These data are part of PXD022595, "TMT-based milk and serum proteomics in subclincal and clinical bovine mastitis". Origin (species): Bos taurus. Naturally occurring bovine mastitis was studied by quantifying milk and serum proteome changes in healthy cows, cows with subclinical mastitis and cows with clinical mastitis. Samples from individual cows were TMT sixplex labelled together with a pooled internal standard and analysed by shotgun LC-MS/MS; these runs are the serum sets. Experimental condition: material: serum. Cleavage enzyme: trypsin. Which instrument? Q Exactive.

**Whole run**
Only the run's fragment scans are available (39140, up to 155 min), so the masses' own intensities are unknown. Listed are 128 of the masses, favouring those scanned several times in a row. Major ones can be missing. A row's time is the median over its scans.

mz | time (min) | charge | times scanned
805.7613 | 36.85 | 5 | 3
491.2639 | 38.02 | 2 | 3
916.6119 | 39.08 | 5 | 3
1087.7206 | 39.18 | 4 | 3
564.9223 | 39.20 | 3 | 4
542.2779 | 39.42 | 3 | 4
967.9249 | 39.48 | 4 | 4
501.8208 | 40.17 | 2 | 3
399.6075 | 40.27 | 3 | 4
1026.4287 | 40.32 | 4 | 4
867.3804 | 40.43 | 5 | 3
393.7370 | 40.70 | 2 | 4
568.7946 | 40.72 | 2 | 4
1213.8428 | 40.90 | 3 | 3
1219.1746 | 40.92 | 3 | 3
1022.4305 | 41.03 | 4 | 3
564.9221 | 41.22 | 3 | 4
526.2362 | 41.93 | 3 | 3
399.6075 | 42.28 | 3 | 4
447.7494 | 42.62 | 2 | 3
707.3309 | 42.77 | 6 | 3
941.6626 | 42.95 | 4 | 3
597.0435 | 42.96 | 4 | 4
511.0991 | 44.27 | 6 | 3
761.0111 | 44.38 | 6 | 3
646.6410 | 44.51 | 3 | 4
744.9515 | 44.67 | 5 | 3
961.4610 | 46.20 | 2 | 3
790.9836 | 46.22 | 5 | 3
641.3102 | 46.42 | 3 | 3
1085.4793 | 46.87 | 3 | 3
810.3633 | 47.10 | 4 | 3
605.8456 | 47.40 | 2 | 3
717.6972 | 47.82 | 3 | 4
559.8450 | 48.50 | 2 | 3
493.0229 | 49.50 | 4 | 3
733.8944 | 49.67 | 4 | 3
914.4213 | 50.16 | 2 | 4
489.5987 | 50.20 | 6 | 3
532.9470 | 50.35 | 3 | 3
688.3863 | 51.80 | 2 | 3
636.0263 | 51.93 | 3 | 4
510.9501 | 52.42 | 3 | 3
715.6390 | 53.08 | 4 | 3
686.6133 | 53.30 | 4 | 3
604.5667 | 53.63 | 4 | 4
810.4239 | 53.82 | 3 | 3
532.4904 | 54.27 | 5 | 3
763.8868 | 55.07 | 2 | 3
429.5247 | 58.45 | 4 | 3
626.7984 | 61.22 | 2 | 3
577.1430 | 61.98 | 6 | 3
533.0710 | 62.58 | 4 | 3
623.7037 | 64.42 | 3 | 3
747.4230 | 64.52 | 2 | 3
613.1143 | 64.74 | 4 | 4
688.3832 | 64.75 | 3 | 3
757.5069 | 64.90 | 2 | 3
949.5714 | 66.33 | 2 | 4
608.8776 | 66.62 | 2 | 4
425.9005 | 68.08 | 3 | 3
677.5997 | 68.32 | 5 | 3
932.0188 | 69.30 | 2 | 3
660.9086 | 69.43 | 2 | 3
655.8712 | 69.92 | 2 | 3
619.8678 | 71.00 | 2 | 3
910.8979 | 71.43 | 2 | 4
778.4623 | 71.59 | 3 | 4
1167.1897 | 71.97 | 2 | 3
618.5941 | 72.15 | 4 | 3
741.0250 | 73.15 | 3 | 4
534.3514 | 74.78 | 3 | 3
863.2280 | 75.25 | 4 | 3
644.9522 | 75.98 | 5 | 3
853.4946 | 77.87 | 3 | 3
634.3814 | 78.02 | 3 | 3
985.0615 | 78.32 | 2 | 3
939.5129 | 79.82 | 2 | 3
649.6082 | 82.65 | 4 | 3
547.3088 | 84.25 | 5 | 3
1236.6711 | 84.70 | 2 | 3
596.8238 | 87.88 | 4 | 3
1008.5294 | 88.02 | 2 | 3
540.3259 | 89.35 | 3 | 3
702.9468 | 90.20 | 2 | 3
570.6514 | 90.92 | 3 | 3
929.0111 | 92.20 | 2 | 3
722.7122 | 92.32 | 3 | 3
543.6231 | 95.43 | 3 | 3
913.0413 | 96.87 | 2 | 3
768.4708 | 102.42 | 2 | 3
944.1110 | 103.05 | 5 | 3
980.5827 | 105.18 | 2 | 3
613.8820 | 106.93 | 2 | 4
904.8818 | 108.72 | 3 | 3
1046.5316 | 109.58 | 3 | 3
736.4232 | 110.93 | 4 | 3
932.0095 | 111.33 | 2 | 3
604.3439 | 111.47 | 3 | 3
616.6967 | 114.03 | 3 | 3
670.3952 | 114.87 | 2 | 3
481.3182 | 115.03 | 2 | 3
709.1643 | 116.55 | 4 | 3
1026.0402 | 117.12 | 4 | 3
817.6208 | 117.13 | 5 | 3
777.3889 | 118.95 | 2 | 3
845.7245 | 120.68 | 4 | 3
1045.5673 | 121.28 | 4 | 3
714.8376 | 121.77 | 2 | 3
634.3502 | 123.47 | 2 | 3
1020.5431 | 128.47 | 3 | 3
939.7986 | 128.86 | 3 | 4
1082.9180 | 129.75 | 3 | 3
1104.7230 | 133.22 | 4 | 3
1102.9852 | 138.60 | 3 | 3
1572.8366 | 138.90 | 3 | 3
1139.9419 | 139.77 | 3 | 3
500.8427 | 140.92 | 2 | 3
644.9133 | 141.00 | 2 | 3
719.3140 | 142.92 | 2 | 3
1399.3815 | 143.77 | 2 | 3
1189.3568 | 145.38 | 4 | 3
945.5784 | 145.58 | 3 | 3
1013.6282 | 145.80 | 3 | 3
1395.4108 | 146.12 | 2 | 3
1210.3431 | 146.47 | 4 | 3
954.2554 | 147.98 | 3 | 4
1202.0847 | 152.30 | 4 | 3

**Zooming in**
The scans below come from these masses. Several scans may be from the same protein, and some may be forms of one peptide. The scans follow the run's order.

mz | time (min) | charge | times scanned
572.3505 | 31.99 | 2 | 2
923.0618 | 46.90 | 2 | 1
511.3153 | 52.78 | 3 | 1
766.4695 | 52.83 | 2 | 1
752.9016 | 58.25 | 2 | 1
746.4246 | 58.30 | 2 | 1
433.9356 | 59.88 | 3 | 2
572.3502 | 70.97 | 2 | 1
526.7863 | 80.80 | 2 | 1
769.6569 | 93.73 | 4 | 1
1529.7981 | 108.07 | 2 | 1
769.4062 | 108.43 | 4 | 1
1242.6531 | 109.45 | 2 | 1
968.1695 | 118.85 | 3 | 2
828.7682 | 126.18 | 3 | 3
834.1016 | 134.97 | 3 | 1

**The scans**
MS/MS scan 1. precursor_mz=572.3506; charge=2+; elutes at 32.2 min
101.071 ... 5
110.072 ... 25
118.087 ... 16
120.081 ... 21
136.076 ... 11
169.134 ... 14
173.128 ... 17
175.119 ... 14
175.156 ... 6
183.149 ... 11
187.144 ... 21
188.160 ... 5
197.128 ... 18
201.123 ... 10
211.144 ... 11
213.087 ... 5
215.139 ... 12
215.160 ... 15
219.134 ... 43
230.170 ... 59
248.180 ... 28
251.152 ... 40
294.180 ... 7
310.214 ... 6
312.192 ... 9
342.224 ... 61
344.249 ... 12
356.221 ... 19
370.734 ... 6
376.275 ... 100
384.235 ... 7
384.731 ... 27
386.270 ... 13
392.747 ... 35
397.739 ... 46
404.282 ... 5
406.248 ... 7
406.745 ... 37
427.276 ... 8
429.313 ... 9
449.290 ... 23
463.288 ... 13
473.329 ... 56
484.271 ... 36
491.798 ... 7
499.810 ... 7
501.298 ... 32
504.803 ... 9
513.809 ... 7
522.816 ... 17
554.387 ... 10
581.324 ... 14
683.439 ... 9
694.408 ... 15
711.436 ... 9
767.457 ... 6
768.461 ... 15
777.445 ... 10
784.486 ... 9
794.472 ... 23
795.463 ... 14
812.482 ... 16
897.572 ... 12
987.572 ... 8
Interpreted peaks:
y1 +V	118.087
y2 +T	219.134
b1 +(tmt)-R	386.270
b2 +D	501.298
b4 +PL	711.436
b4²⁺	356.221
b5 +T	812.482
b5²⁺	406.745
b6²⁺ +I	463.288
b7²⁺ +T	513.809
y2-H2O	201.123
b2-NH3	484.271
b3-NH3	581.324
b4-NH3	694.408
b5-H2O	794.472
b5-NH3	795.463
b5-H2O²⁺	397.739
b7-H2O²⁺	504.803
a4	683.439
a5	784.486
internal PLT-H2O	294.180
internal PLT	312.192
cleaved tag	230.170
Ranking:
#1 (tmt)-RDPLTITV - confident
Source protein: Complement C3 (C3, Q2UVX4)

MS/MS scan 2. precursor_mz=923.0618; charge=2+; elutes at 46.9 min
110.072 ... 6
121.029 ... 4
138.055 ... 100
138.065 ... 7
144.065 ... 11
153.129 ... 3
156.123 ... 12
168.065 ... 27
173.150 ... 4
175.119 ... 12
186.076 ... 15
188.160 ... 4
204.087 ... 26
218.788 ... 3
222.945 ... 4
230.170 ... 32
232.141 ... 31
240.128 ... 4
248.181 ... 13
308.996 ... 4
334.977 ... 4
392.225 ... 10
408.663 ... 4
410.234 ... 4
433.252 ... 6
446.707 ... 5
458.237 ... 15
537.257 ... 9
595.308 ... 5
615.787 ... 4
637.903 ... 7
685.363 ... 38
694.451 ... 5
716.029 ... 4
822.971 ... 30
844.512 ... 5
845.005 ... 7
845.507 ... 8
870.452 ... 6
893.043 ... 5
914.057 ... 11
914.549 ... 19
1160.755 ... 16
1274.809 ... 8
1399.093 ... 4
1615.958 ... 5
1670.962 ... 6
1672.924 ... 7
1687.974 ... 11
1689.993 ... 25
Interpreted peaks:
y1 +R	175.119
y2 +G	232.141
y4 +PE	458.237
y6 +NI	685.363
b4	1160.755
b5 +N	1274.809
b5²⁺	637.903
b6²⁺ +I	694.451
precursor-H2O²⁺	914.057
precursor-NH3²⁺	914.549
cleaved tag	230.170
Ranking:
#1 (tmt)-TK(tmt)K(tmt)DNIPEGR - confident
Source protein: Complement C3 (C3, Q2UVX4)

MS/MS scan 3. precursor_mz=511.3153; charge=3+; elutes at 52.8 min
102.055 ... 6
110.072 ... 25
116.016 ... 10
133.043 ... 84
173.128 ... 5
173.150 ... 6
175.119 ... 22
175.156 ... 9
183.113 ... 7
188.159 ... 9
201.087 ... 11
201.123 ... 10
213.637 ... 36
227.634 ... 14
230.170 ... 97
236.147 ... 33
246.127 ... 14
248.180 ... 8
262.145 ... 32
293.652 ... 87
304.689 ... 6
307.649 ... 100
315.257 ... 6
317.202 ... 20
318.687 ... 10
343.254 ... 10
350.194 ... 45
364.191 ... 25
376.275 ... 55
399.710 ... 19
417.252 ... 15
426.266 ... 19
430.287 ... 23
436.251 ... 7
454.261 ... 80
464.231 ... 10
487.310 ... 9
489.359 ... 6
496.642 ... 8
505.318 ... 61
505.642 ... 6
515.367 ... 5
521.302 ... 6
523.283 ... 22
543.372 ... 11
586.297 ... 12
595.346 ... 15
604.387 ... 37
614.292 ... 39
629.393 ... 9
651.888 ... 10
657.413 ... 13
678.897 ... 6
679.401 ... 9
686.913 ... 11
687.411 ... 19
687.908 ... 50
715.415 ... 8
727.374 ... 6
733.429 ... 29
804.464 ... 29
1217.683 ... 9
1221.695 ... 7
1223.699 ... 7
Interpreted peaks:
y1 +R	175.119
y8²⁺	595.346
b1 +(tmt)-L	343.254
b2 +S	430.287
b3 +I	543.372
b4 +N	657.413
y3-NH3	629.393
a1	315.257
precursor-NH3³⁺	505.642
cleaved tag	230.170
Ranking:
#1 (tmt)-LSINTQNK(tmt)R - probable
Source protein: Complement C3 (C3, Q2UVX4)
Probable second peptide in the scan: (tmt)-SHC(cam)IAEVEK(tmt) (3+, m/z 510.95): y1 376.275, b2 454.261, y2 505.318, y3 604.387, b3 614.292, b4 727.374, y4 733.429, y5 804.464

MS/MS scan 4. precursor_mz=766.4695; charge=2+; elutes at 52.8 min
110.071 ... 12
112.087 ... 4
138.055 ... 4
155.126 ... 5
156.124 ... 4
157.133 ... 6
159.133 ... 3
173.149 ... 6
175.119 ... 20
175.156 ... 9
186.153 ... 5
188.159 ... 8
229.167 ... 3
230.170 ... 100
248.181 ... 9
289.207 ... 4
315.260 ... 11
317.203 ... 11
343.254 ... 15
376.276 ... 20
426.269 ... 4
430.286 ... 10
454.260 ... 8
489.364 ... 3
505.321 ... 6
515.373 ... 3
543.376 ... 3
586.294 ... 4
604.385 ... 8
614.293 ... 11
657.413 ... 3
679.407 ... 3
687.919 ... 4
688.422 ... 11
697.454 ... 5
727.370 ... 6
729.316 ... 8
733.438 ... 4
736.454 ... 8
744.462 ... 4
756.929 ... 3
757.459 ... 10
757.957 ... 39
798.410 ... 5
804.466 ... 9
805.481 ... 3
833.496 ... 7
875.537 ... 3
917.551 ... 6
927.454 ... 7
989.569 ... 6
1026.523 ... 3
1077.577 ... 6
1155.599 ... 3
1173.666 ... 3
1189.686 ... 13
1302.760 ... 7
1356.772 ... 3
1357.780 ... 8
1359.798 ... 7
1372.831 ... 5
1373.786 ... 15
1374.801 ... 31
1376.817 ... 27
The same neutral mass as scan 3, at another charge and at about the same time. Recurring here: scan 3's b1, b2, b3, b4 and y1.
Interpreted peaks:
y1 +R	175.119
y6	989.569
y8 +SI	1189.686
b1 +(tmt)-L	343.254
b2 +S	430.286
b3 +I	543.376
b4 +N	657.413
b8²⁺	679.407
a1	315.260
a3	515.373
precursor-H2O²⁺	757.459
precursor-NH3²⁺	757.957
imm. R-NH3	112.087
cleaved tag	230.170
Ranking:
#1 (tmt)-LSINTQNK(tmt)R - confident
Source protein: Complement C3 (C3, Q2UVX4)
Probable second peptide in the scan: (tmt)-SHC(cam)IAEVEK(tmt) (2+, m/z 765.92): y1 376.276, b2 454.260, y2 505.321, y3 604.385, b3 614.293, b5 798.410, y5 804.466, y6 917.551, b6 927.454, b7 1026.523, y7 1077.577

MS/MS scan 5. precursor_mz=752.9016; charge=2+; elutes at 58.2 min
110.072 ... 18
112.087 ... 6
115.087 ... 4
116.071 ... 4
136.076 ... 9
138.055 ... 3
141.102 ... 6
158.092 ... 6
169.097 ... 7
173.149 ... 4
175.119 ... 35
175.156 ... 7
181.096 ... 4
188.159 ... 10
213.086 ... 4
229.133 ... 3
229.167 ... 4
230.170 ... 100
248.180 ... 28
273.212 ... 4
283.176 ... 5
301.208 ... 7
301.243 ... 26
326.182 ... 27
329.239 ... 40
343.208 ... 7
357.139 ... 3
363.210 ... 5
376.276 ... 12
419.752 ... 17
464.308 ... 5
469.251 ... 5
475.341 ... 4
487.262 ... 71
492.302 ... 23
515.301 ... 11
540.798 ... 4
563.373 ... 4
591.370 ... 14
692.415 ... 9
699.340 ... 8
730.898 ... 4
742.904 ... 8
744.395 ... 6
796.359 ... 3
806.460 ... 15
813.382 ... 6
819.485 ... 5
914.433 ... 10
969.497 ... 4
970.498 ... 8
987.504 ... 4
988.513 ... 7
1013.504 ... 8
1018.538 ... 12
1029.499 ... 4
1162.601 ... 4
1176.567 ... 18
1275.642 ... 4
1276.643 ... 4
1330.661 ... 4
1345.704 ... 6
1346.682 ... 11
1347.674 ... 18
Interpreted peaks:
y1 +R	175.119
y3 +PA	343.208
y5 +GS	487.262
y7 +PD	699.340
y8 +N	813.382
y9 +T	914.433
y10 +V	1013.504
y11 +Y	1176.567
b1 +(tmt)-V	329.239
b2 +Y	492.302
b3 +V	591.370
b4 +T	692.415
b5 +N	806.460
b7 +PD	1018.538
b9 +GS	1162.601
y1-NH3	158.092
y3-NH3	326.182
y5-H2O	469.251
y8-NH3	796.359
a1	301.243
a2	464.308
a3	563.373
precursor-NH3²⁺	744.395
internal PA-CO	141.102
internal PA	169.097
internal PD	213.086
internal PDGS	357.139
imm. R-NH3	112.087
imm. Y	136.076
cleaved tag	230.170
Ranking:
#1 (tmt)-VYVTNPDGSPAR - confident
Source protein: Complement C3 (C3, Q2UVX4)

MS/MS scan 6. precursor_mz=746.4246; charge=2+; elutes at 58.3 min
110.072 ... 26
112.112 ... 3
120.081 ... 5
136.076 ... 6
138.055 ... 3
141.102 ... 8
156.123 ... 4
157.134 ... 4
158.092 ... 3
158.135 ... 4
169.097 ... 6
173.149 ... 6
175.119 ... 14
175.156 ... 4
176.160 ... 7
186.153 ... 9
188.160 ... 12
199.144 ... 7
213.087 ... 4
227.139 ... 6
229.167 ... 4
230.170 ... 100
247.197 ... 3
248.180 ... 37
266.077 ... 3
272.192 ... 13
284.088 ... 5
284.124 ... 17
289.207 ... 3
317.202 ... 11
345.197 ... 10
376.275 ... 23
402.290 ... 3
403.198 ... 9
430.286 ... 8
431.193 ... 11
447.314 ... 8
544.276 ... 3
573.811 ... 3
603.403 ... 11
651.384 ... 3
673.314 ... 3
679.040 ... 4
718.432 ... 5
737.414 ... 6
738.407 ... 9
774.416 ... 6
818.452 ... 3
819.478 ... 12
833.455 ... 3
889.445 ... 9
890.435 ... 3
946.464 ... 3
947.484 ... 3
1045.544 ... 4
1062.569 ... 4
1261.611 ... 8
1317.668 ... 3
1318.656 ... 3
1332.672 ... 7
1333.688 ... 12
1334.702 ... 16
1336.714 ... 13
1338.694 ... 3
Interpreted peaks:
y1 +K(tmt)	376.275
y2 +A	447.314
y4 +GV	603.403
y5 +D	718.432
y6 +D	833.455
y8 +TQ	1062.569
b1 +(tmt)-S	317.202
b2 +L	430.286
b5 +TQD	774.416
b6 +D	889.445
b7 +G	946.464
b8 +V	1045.544
a1	289.207
a2	402.290
precursor-H2O²⁺	737.414
cleaved tag	230.170
Ranking:
#1 (tmt)-SLTQDDGVAK(tmt) - confident
Source protein: Complement C3 (C3, Q2UVX4)

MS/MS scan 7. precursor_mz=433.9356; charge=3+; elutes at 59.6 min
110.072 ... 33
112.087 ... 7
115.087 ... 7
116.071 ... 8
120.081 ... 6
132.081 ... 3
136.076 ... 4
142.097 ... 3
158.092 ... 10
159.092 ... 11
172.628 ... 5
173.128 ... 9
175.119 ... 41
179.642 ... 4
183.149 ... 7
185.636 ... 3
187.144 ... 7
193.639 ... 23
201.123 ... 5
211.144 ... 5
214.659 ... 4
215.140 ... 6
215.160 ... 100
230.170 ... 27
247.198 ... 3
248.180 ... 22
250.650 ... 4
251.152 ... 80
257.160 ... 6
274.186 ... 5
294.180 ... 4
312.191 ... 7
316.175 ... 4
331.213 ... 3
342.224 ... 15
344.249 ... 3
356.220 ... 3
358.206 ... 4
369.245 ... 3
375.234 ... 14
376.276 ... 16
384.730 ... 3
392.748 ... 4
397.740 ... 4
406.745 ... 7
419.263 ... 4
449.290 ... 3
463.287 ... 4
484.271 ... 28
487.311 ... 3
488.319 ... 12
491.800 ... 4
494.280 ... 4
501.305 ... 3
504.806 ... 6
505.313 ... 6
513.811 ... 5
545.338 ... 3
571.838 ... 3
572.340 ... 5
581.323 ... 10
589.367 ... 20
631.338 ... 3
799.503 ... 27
Against scan 1, this peptide measures about 156.10 Da heavier. The peaks in common include that scan's b4²⁺, b5²⁺, b6²⁺ and b7²⁺. Shifted by that mass: scan 1's y1 to 274.186 (y2 here), y2 to 375.234 (y3 here).
Interpreted peaks:
y1 +R	175.119
y2 +V	274.186
y3 +T	375.234
y4 +I	488.319
y5 +T	589.367
y7 +PL	799.503
b1²⁺ +(tmt)-R	193.639
b2²⁺ +D	251.152
b4²⁺ +PL	356.220
b5²⁺ +T	406.745
b6²⁺ +I	463.287
b7²⁺ +T	513.811
y1-NH3	158.092
y2-NH3	257.160
y3-NH3	358.206
y5-NH3	572.340
b2-NH3	484.271
b3-NH3	581.323
b5-H2O²⁺	397.740
b7-H2O²⁺	504.806
internal TV-CO	173.128
internal PL-CO	183.149
internal LT-CO	187.144
internal TV	201.123
internal PL	211.144
internal LT	215.140
internal PLT-H2O	294.180
internal PLT	312.191
imm. R-NH3	112.087
cleaved tag	230.170
Ranking:
#1 (tmt)-RDPLTITVR - confident
Source protein: Complement C3 (C3, Q2UVX4)

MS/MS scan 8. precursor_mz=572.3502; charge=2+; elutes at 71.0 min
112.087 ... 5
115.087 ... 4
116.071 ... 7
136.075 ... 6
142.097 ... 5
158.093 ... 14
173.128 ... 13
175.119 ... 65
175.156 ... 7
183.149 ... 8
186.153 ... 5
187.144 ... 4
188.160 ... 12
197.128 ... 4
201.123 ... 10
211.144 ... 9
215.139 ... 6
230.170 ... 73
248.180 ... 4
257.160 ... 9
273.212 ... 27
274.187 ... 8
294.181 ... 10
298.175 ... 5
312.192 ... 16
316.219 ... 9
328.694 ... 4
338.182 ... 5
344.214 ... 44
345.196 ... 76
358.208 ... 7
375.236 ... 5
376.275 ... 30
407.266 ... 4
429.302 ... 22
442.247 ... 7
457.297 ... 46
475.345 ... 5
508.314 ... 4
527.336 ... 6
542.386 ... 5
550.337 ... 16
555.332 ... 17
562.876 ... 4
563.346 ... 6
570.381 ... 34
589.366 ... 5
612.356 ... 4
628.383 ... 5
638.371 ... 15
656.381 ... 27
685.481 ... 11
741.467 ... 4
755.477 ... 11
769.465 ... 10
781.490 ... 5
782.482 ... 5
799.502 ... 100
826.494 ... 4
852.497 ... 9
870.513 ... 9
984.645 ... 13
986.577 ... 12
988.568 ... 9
Relative to scan 7, the neutral mass is about 156.10 Da lighter. Recurring here: that scan's y1, y2, y3, y5 and y7.
Interpreted peaks:
y1 +R	175.119
y2 +V	274.187
y3 +T	375.236
y5 +TI	589.366
y7 +PL	799.502
b1 +(tmt)-D	345.196
b2 +P	442.247
b3 +L	555.332
b4 +T	656.381
b5 +I	769.465
b6 +T	870.513
y1-NH3	158.093
y2-NH3	257.160
y3-NH3	358.208
y7-H2O	781.490
y7-NH3	782.482
b4-H2O	638.371
b6-H2O	852.497
a3	527.336
a4	628.383
a5	741.467
precursor-H2O²⁺	563.346
internal TV-CO	173.128
internal PL-CO	183.149
internal LT-CO	187.144
internal LT-H2O	197.128
internal TV	201.123
internal PL	211.144
internal LT	215.139
internal PLT-H2O	294.181
internal PLT	312.192
imm. R-NH3	112.087
cleaved tag	230.170
Ranking:
#1 (tmt)-DPLTITVR - confident
Source protein: Complement C3 (C3, Q2UVX4)

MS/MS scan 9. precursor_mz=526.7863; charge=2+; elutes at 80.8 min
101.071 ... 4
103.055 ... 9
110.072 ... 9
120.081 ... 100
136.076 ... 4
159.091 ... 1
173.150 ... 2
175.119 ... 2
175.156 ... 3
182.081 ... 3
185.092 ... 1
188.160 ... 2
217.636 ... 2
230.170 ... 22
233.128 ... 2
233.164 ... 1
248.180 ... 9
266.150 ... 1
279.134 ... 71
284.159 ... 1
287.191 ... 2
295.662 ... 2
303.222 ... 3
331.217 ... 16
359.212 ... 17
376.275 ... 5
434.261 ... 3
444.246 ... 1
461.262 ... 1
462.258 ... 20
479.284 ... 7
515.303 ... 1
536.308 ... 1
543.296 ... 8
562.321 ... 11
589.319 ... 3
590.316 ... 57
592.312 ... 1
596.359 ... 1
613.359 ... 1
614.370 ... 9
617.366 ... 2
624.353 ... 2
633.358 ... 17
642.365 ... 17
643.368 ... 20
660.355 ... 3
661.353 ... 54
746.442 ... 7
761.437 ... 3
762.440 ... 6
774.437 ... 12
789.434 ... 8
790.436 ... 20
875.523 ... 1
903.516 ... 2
Interpreted peaks:
y1 +Y	182.081
y2 +P	279.134
b1 +(tmt)-T	331.217
b2 +M	462.258
b3 +Q	590.316
b4 +A	661.353
b5 +L	774.437
b2-H2O	444.246
a1	303.222
a2	434.261
a3	562.321
a4	633.358
a5	746.442
imm. Q	101.071
imm. Y	136.076
cleaved tag	230.170
Ranking:
#1 (tmt)-TMQALPY - confident
Source protein: Complement C3 (C3, Q2UVX4)

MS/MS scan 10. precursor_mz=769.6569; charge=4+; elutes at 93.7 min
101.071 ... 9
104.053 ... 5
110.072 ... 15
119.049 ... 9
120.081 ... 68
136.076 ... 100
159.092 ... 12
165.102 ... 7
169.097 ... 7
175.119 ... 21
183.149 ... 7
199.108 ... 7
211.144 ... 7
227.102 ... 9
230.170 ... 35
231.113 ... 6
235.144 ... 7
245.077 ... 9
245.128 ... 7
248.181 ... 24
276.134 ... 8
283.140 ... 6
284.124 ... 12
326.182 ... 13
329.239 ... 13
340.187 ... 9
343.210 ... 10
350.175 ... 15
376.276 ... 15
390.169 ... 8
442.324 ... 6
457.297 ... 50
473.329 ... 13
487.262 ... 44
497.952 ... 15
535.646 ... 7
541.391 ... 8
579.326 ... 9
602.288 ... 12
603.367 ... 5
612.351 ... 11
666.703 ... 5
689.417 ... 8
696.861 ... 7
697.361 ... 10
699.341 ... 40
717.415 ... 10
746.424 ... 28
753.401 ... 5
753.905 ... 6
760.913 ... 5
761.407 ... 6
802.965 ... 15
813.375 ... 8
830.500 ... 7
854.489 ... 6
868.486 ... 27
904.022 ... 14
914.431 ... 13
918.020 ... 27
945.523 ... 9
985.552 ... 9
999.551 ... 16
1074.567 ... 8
Interpreted peaks:
y1 +R	175.119
y3 +PA	343.210
y5 +GS	487.262
y6 +D	602.288
y7 +P	699.341
y7²⁺	350.175
y9 +TN	914.431
y3-NH3	326.182
precursor-CH4SO⁴⁺	753.401
imm. M	104.053
imm. F	120.081
imm. Y	136.076
cleaved tag	230.170
Ranking:
#1 (tmt)-FFK(tmt)PAM(ox)PFDLMVYVTNPDGSPAR isolated at M+1 - possible
#2 (tmt)-FFK(tmt)PAMPFDLM(ox)VYVTNPDGSPAR isolated at M+1 - possible
Source protein: Complement C3 (C3, Q2UVX4)

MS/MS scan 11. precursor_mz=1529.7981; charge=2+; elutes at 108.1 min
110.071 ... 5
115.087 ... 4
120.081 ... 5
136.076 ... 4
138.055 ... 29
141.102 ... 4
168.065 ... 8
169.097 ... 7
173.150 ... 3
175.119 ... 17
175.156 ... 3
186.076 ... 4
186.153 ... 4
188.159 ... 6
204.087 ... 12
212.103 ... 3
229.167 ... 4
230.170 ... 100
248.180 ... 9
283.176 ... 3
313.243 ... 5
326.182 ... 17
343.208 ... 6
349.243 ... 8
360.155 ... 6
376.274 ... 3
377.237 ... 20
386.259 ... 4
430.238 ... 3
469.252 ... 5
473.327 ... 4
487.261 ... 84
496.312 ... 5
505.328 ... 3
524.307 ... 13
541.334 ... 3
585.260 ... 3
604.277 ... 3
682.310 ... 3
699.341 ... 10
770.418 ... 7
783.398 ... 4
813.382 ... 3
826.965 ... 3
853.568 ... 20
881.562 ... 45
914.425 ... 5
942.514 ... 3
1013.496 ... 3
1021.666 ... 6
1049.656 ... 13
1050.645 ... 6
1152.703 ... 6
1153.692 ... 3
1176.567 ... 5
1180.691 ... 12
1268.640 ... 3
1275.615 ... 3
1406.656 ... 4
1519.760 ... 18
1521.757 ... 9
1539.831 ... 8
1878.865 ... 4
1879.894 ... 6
Relative to scan 5, the neutral mass is about 1553.79 Da heavier. The peaks in common include that scan's y1, y3, y5, y7, y8, y9, y10 and y11.
Interpreted peaks:
y1 +R	175.119
y3 +PA	343.208
y4 +S	430.238
y5 +G	487.261
y7 +PD	699.341
y8 +N	813.382
y9 +T	914.425
y10 +V	1013.496
y11 +Y	1176.567
y12 +V	1275.615
y13 +M	1406.656
y14 +L	1519.760
b1 +(tmt)-F	377.237
b2 +F	524.307
b3 +K(tmt)	881.562
b5 +PA	1049.656
b6 +M	1180.691
b9 +PFD	1539.831
y3-NH3	326.182
y5-H2O	469.252
y6-NH3	585.260
y7-NH3	682.310
a1	349.243
a2	496.312
a3	853.568
a6	1152.703
internal PA-CO	141.102
internal PA	169.097
internal NP	212.103
internal PFD	360.155
internal FK(tmt)	505.328
internal PFDLM	604.277
imm. F	120.081
imm. Y	136.076
cleaved tag	230.170
Ranking:
#1 (tmt)-FFK(tmt)PAMPFDLMVYVTNPDGSPAR - confident
Source protein: Complement C3 (C3, Q2UVX4)

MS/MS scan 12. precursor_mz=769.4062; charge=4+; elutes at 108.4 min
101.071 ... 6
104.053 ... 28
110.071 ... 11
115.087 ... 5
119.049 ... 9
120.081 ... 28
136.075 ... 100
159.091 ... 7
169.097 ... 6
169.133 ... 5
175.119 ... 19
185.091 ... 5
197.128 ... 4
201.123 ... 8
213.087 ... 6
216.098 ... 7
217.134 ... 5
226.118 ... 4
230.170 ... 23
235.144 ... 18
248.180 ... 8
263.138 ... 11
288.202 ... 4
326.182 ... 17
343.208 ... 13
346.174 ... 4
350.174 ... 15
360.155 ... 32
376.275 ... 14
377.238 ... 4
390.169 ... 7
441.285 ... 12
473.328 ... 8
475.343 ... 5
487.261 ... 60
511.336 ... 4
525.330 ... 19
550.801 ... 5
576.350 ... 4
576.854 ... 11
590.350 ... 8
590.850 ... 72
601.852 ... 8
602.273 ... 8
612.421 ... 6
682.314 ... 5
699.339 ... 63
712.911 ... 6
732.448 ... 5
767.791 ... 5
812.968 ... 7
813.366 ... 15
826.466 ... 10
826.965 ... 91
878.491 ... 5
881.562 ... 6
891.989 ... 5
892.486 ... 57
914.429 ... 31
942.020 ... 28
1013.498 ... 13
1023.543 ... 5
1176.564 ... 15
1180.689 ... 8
Compared with scan 11, this peptide measures about 16.01 Da heavier. The peaks in common include that scan's b6, y1, y3, y5, y7, y9, y10 and y11.
Interpreted peaks:
y1 +R	175.119
y3 +PA	343.208
y5 +GS	487.261
y7 +PD	699.339
y7²⁺	350.174
y9 +TN	914.429
y10 +V	1013.498
y11 +Y	1176.564
b1 +(tmt)-F	377.238
b3 +FK(tmt)	881.562
b3²⁺	441.285
b5²⁺ +PA	525.330
b6 +M	1180.689
b6²⁺	590.850
b8²⁺ +PF	712.911
b10²⁺ +DL	826.965
y3-NH3	326.182
y7-NH3	682.314
internal PA	169.097
internal SP	185.091
internal VT	201.123
internal PD	213.087
internal TN	216.098
internal VY-CO	235.144
internal VY	263.138
internal PFD	360.155
imm. M	104.053
imm. F	120.081
imm. Y	136.075
cleaved tag	230.170
Ranking:
#1 (tmt)-FFK(tmt)PAMPFDLM(ox)VYVTNPDGSPAR - confident
Source protein: Complement C3 (C3, Q2UVX4)

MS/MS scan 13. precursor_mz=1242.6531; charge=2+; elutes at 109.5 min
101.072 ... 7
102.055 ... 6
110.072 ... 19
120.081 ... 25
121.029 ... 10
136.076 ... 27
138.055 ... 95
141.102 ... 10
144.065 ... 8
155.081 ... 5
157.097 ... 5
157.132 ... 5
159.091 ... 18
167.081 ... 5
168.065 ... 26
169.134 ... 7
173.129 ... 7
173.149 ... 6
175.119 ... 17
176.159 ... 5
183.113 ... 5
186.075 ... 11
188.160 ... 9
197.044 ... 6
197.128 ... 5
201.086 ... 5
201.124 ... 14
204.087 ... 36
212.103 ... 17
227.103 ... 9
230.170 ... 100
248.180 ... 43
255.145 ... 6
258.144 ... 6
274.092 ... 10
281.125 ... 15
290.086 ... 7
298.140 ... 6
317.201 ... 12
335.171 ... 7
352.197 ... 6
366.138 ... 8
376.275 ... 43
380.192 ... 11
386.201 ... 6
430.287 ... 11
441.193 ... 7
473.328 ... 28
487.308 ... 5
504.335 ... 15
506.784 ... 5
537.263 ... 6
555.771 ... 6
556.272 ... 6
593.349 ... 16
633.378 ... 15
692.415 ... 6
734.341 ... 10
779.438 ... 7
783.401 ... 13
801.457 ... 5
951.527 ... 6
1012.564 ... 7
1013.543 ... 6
Interpreted peaks:
y1 +R	175.119
y6	734.341
b1 +(tmt)-S	317.201
b2 +I	430.287
b3 +Y	593.349
b4 +V	692.415
b5 +S	779.438
b7 +AT	951.527
imm. Q	101.072
imm. E	102.055
imm. Y	136.076
cleaved tag	230.170
Ranking:
#1 (tmt)-SIYVSATVILQSGSDMVEAER - probable
Source protein: Complement C3 (C3, Q2UVX4)

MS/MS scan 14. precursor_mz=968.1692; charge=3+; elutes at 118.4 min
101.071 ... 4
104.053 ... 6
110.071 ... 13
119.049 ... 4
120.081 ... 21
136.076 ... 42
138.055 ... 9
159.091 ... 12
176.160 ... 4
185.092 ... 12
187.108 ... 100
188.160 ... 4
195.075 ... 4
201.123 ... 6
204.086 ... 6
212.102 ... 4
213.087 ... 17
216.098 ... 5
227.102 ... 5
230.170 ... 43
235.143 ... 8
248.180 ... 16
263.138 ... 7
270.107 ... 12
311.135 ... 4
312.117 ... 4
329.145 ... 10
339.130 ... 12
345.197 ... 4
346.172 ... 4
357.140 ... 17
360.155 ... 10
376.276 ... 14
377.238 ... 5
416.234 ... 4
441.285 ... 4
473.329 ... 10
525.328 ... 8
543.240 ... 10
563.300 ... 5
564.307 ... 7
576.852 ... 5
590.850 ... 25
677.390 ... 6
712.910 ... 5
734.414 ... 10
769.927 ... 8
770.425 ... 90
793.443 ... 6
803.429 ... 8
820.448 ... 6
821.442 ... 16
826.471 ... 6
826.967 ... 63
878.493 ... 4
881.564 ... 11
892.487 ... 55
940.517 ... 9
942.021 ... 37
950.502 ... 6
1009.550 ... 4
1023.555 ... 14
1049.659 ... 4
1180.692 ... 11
Against scan 11, the neutral mass is about 156.10 Da lighter. Recurring here: that scan's b1, b3, b5 and b6. Moved by the same mass: scan 11's y3 to 187.108 (y2 here), y7 to 543.240 (y6 here).
Interpreted peaks:
y2 +PA	187.108
y6	543.240
b1 +(tmt)-F	377.238
b3 +FK(tmt)	881.564
b3²⁺	441.285
b5 +PA	1049.659
b5²⁺	525.328
b6 +M	1180.692
b6²⁺	590.850
b8²⁺ +PF	712.910
b9²⁺ +D	770.425
b10²⁺ +L	826.967
b11²⁺ +M	892.487
b12²⁺ +V	942.021
b13²⁺ +Y	1023.555
internal SP	185.092
internal VT	201.123
internal NP	212.102
internal PD	213.087
internal TN	216.098
internal VY-CO	235.143
internal VY	263.138
internal PDG	270.107
internal PDGS	357.140
internal PFD	360.155
imm. M	104.053
imm. F	120.081
imm. Y	136.076
cleaved tag	230.170
Ranking:
#1 (tmt)-FFK(tmt)PAMPFDLMVYVTNPDGSPA - confident
Source protein: Complement C3 (C3, Q2UVX4)

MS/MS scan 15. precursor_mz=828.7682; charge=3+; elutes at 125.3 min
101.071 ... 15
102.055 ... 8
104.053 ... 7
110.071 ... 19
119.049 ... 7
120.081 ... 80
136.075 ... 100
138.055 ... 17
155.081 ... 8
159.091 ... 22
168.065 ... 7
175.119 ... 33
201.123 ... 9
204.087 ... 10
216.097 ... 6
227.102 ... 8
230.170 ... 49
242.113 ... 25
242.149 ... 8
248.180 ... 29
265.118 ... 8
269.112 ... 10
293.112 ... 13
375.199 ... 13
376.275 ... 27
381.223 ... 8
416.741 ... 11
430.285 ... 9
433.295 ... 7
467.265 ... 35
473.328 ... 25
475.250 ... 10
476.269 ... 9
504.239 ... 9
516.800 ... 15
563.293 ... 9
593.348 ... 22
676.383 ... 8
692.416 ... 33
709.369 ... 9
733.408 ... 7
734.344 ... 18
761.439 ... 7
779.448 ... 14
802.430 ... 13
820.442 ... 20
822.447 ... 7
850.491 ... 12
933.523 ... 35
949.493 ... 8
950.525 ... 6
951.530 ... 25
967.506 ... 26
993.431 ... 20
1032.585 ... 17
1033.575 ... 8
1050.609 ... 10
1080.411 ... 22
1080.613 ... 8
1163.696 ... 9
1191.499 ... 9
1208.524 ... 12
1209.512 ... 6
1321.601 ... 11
The same neutral mass as scan 13, at another charge, but 16 min later. Shared peaks include that scan's b2, b3, b4, b5, b7, y1 and y6.
Interpreted peaks:
y1 +R	175.119
y3 +AE	375.199
y4 +E	504.239
y6 +MV	734.344
y9 +GSD	993.431
y11 +QS	1208.524
y12 +L	1321.601
b2 +(tmt)-SI	430.285
b3 +Y	593.348
b4 +V	692.416
b5 +S	779.448
b6 +A	850.491
b7 +T	951.530
b8 +V	1050.609
b9 +I	1163.696
y11-NH3	1191.499
b5-H2O	761.439
b7-H2O	933.523
b8-H2O	1032.585
imm. Q	101.071
imm. E	102.055
imm. M	104.053
imm. Y	136.075
cleaved tag	230.170
Ranking:
#1 (tmt)-SIYVSATVILQSGSDMVEAER - confident
Source protein: Complement C3 (C3, Q2UVX4)

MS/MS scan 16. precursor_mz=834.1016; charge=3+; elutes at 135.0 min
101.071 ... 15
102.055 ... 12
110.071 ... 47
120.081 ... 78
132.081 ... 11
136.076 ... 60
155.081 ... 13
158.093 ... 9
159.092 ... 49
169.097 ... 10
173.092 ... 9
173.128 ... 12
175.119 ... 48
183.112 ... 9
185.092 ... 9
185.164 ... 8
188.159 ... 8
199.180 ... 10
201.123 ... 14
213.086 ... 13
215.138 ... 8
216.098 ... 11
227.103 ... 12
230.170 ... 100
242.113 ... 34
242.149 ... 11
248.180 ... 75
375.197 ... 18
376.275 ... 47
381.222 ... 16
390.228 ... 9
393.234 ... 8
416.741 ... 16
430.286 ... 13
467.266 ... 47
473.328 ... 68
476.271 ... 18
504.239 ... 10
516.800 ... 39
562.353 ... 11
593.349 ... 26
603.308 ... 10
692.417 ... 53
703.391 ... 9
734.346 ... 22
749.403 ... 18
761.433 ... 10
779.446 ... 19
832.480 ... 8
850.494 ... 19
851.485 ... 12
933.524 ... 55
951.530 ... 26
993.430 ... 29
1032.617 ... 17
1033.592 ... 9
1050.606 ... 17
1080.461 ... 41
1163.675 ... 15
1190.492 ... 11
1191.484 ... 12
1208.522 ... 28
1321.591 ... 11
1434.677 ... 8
Compared with scan 13, this peptide measures about 15.99 Da heavier. The peaks in common include scan 13's b2, b3, b4, b5, b7 and y1.
Interpreted peaks:
y1 +R	175.119
y3 +AE	375.197
y4 +E	504.239
y5 +V	603.308
b2 +(tmt)-SI	430.286
b3 +Y	593.349
b4 +V	692.417
b5 +S	779.446
b6 +A	850.494
b7 +T	951.530
b8 +V	1050.606
b9 +I	1163.675
y1-NH3	158.093
b5-H2O	761.433
b6-H2O	832.480
b7-H2O	933.524
imm. Q	101.071
imm. E	102.055
imm. Y	136.076
cleaved tag	230.170
Ranking:
#1 (tmt)-SIYVSATVILQSGSDM(ox)VEAER - confident
Source protein: Complement C3 (C3, Q2UVX4)

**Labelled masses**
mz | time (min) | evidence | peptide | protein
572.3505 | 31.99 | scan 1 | (tmt)-RDPLTITV | C3
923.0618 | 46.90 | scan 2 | (tmt)-TK(tmt)K(tmt)DNIPEGR | C3
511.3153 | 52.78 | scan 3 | (tmt)-LSINTQNK(tmt)R | C3
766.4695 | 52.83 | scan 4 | (tmt)-LSINTQNK(tmt)R | C3
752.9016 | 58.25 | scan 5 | (tmt)-VYVTNPDGSPAR | C3
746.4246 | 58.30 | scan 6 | (tmt)-SLTQDDGVAK(tmt) | C3
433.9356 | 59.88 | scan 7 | (tmt)-RDPLTITVR | C3
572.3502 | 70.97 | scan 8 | (tmt)-DPLTITVR | C3
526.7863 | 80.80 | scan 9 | (tmt)-TMQALPY | C3
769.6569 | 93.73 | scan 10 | (tmt)-FFK(tmt)PAM(ox)PFDLMVYVTNPDGSPAR isolated at M+1 (site uncertain) | C3
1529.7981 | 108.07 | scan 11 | (tmt)-FFK(tmt)PAMPFDLMVYVTNPDGSPAR | C3
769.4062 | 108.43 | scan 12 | (tmt)-FFK(tmt)PAMPFDLM(ox)VYVTNPDGSPAR | C3
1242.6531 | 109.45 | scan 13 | (tmt)-SIYVSATVILQSGSDMVEAER | C3
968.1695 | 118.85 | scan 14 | (tmt)-FFK(tmt)PAMPFDLMVYVTNPDGSPA | C3
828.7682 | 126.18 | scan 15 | (tmt)-SIYVSATVILQSGSDMVEAER | C3
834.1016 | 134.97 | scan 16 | (tmt)-SIYVSATVILQSGSDM(ox)VEAER | C3

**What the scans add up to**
- Scans 1, 2, 3, 4, 5, 6, 7, 8, 9, 10, 11, 12, 13, 14, 15 and 16: 11 peptides of Complement C3 (C3, Q2UVX4). These scans cover residues 322-342, 362-384, 397-433 and 438-444 of its 1661 residues.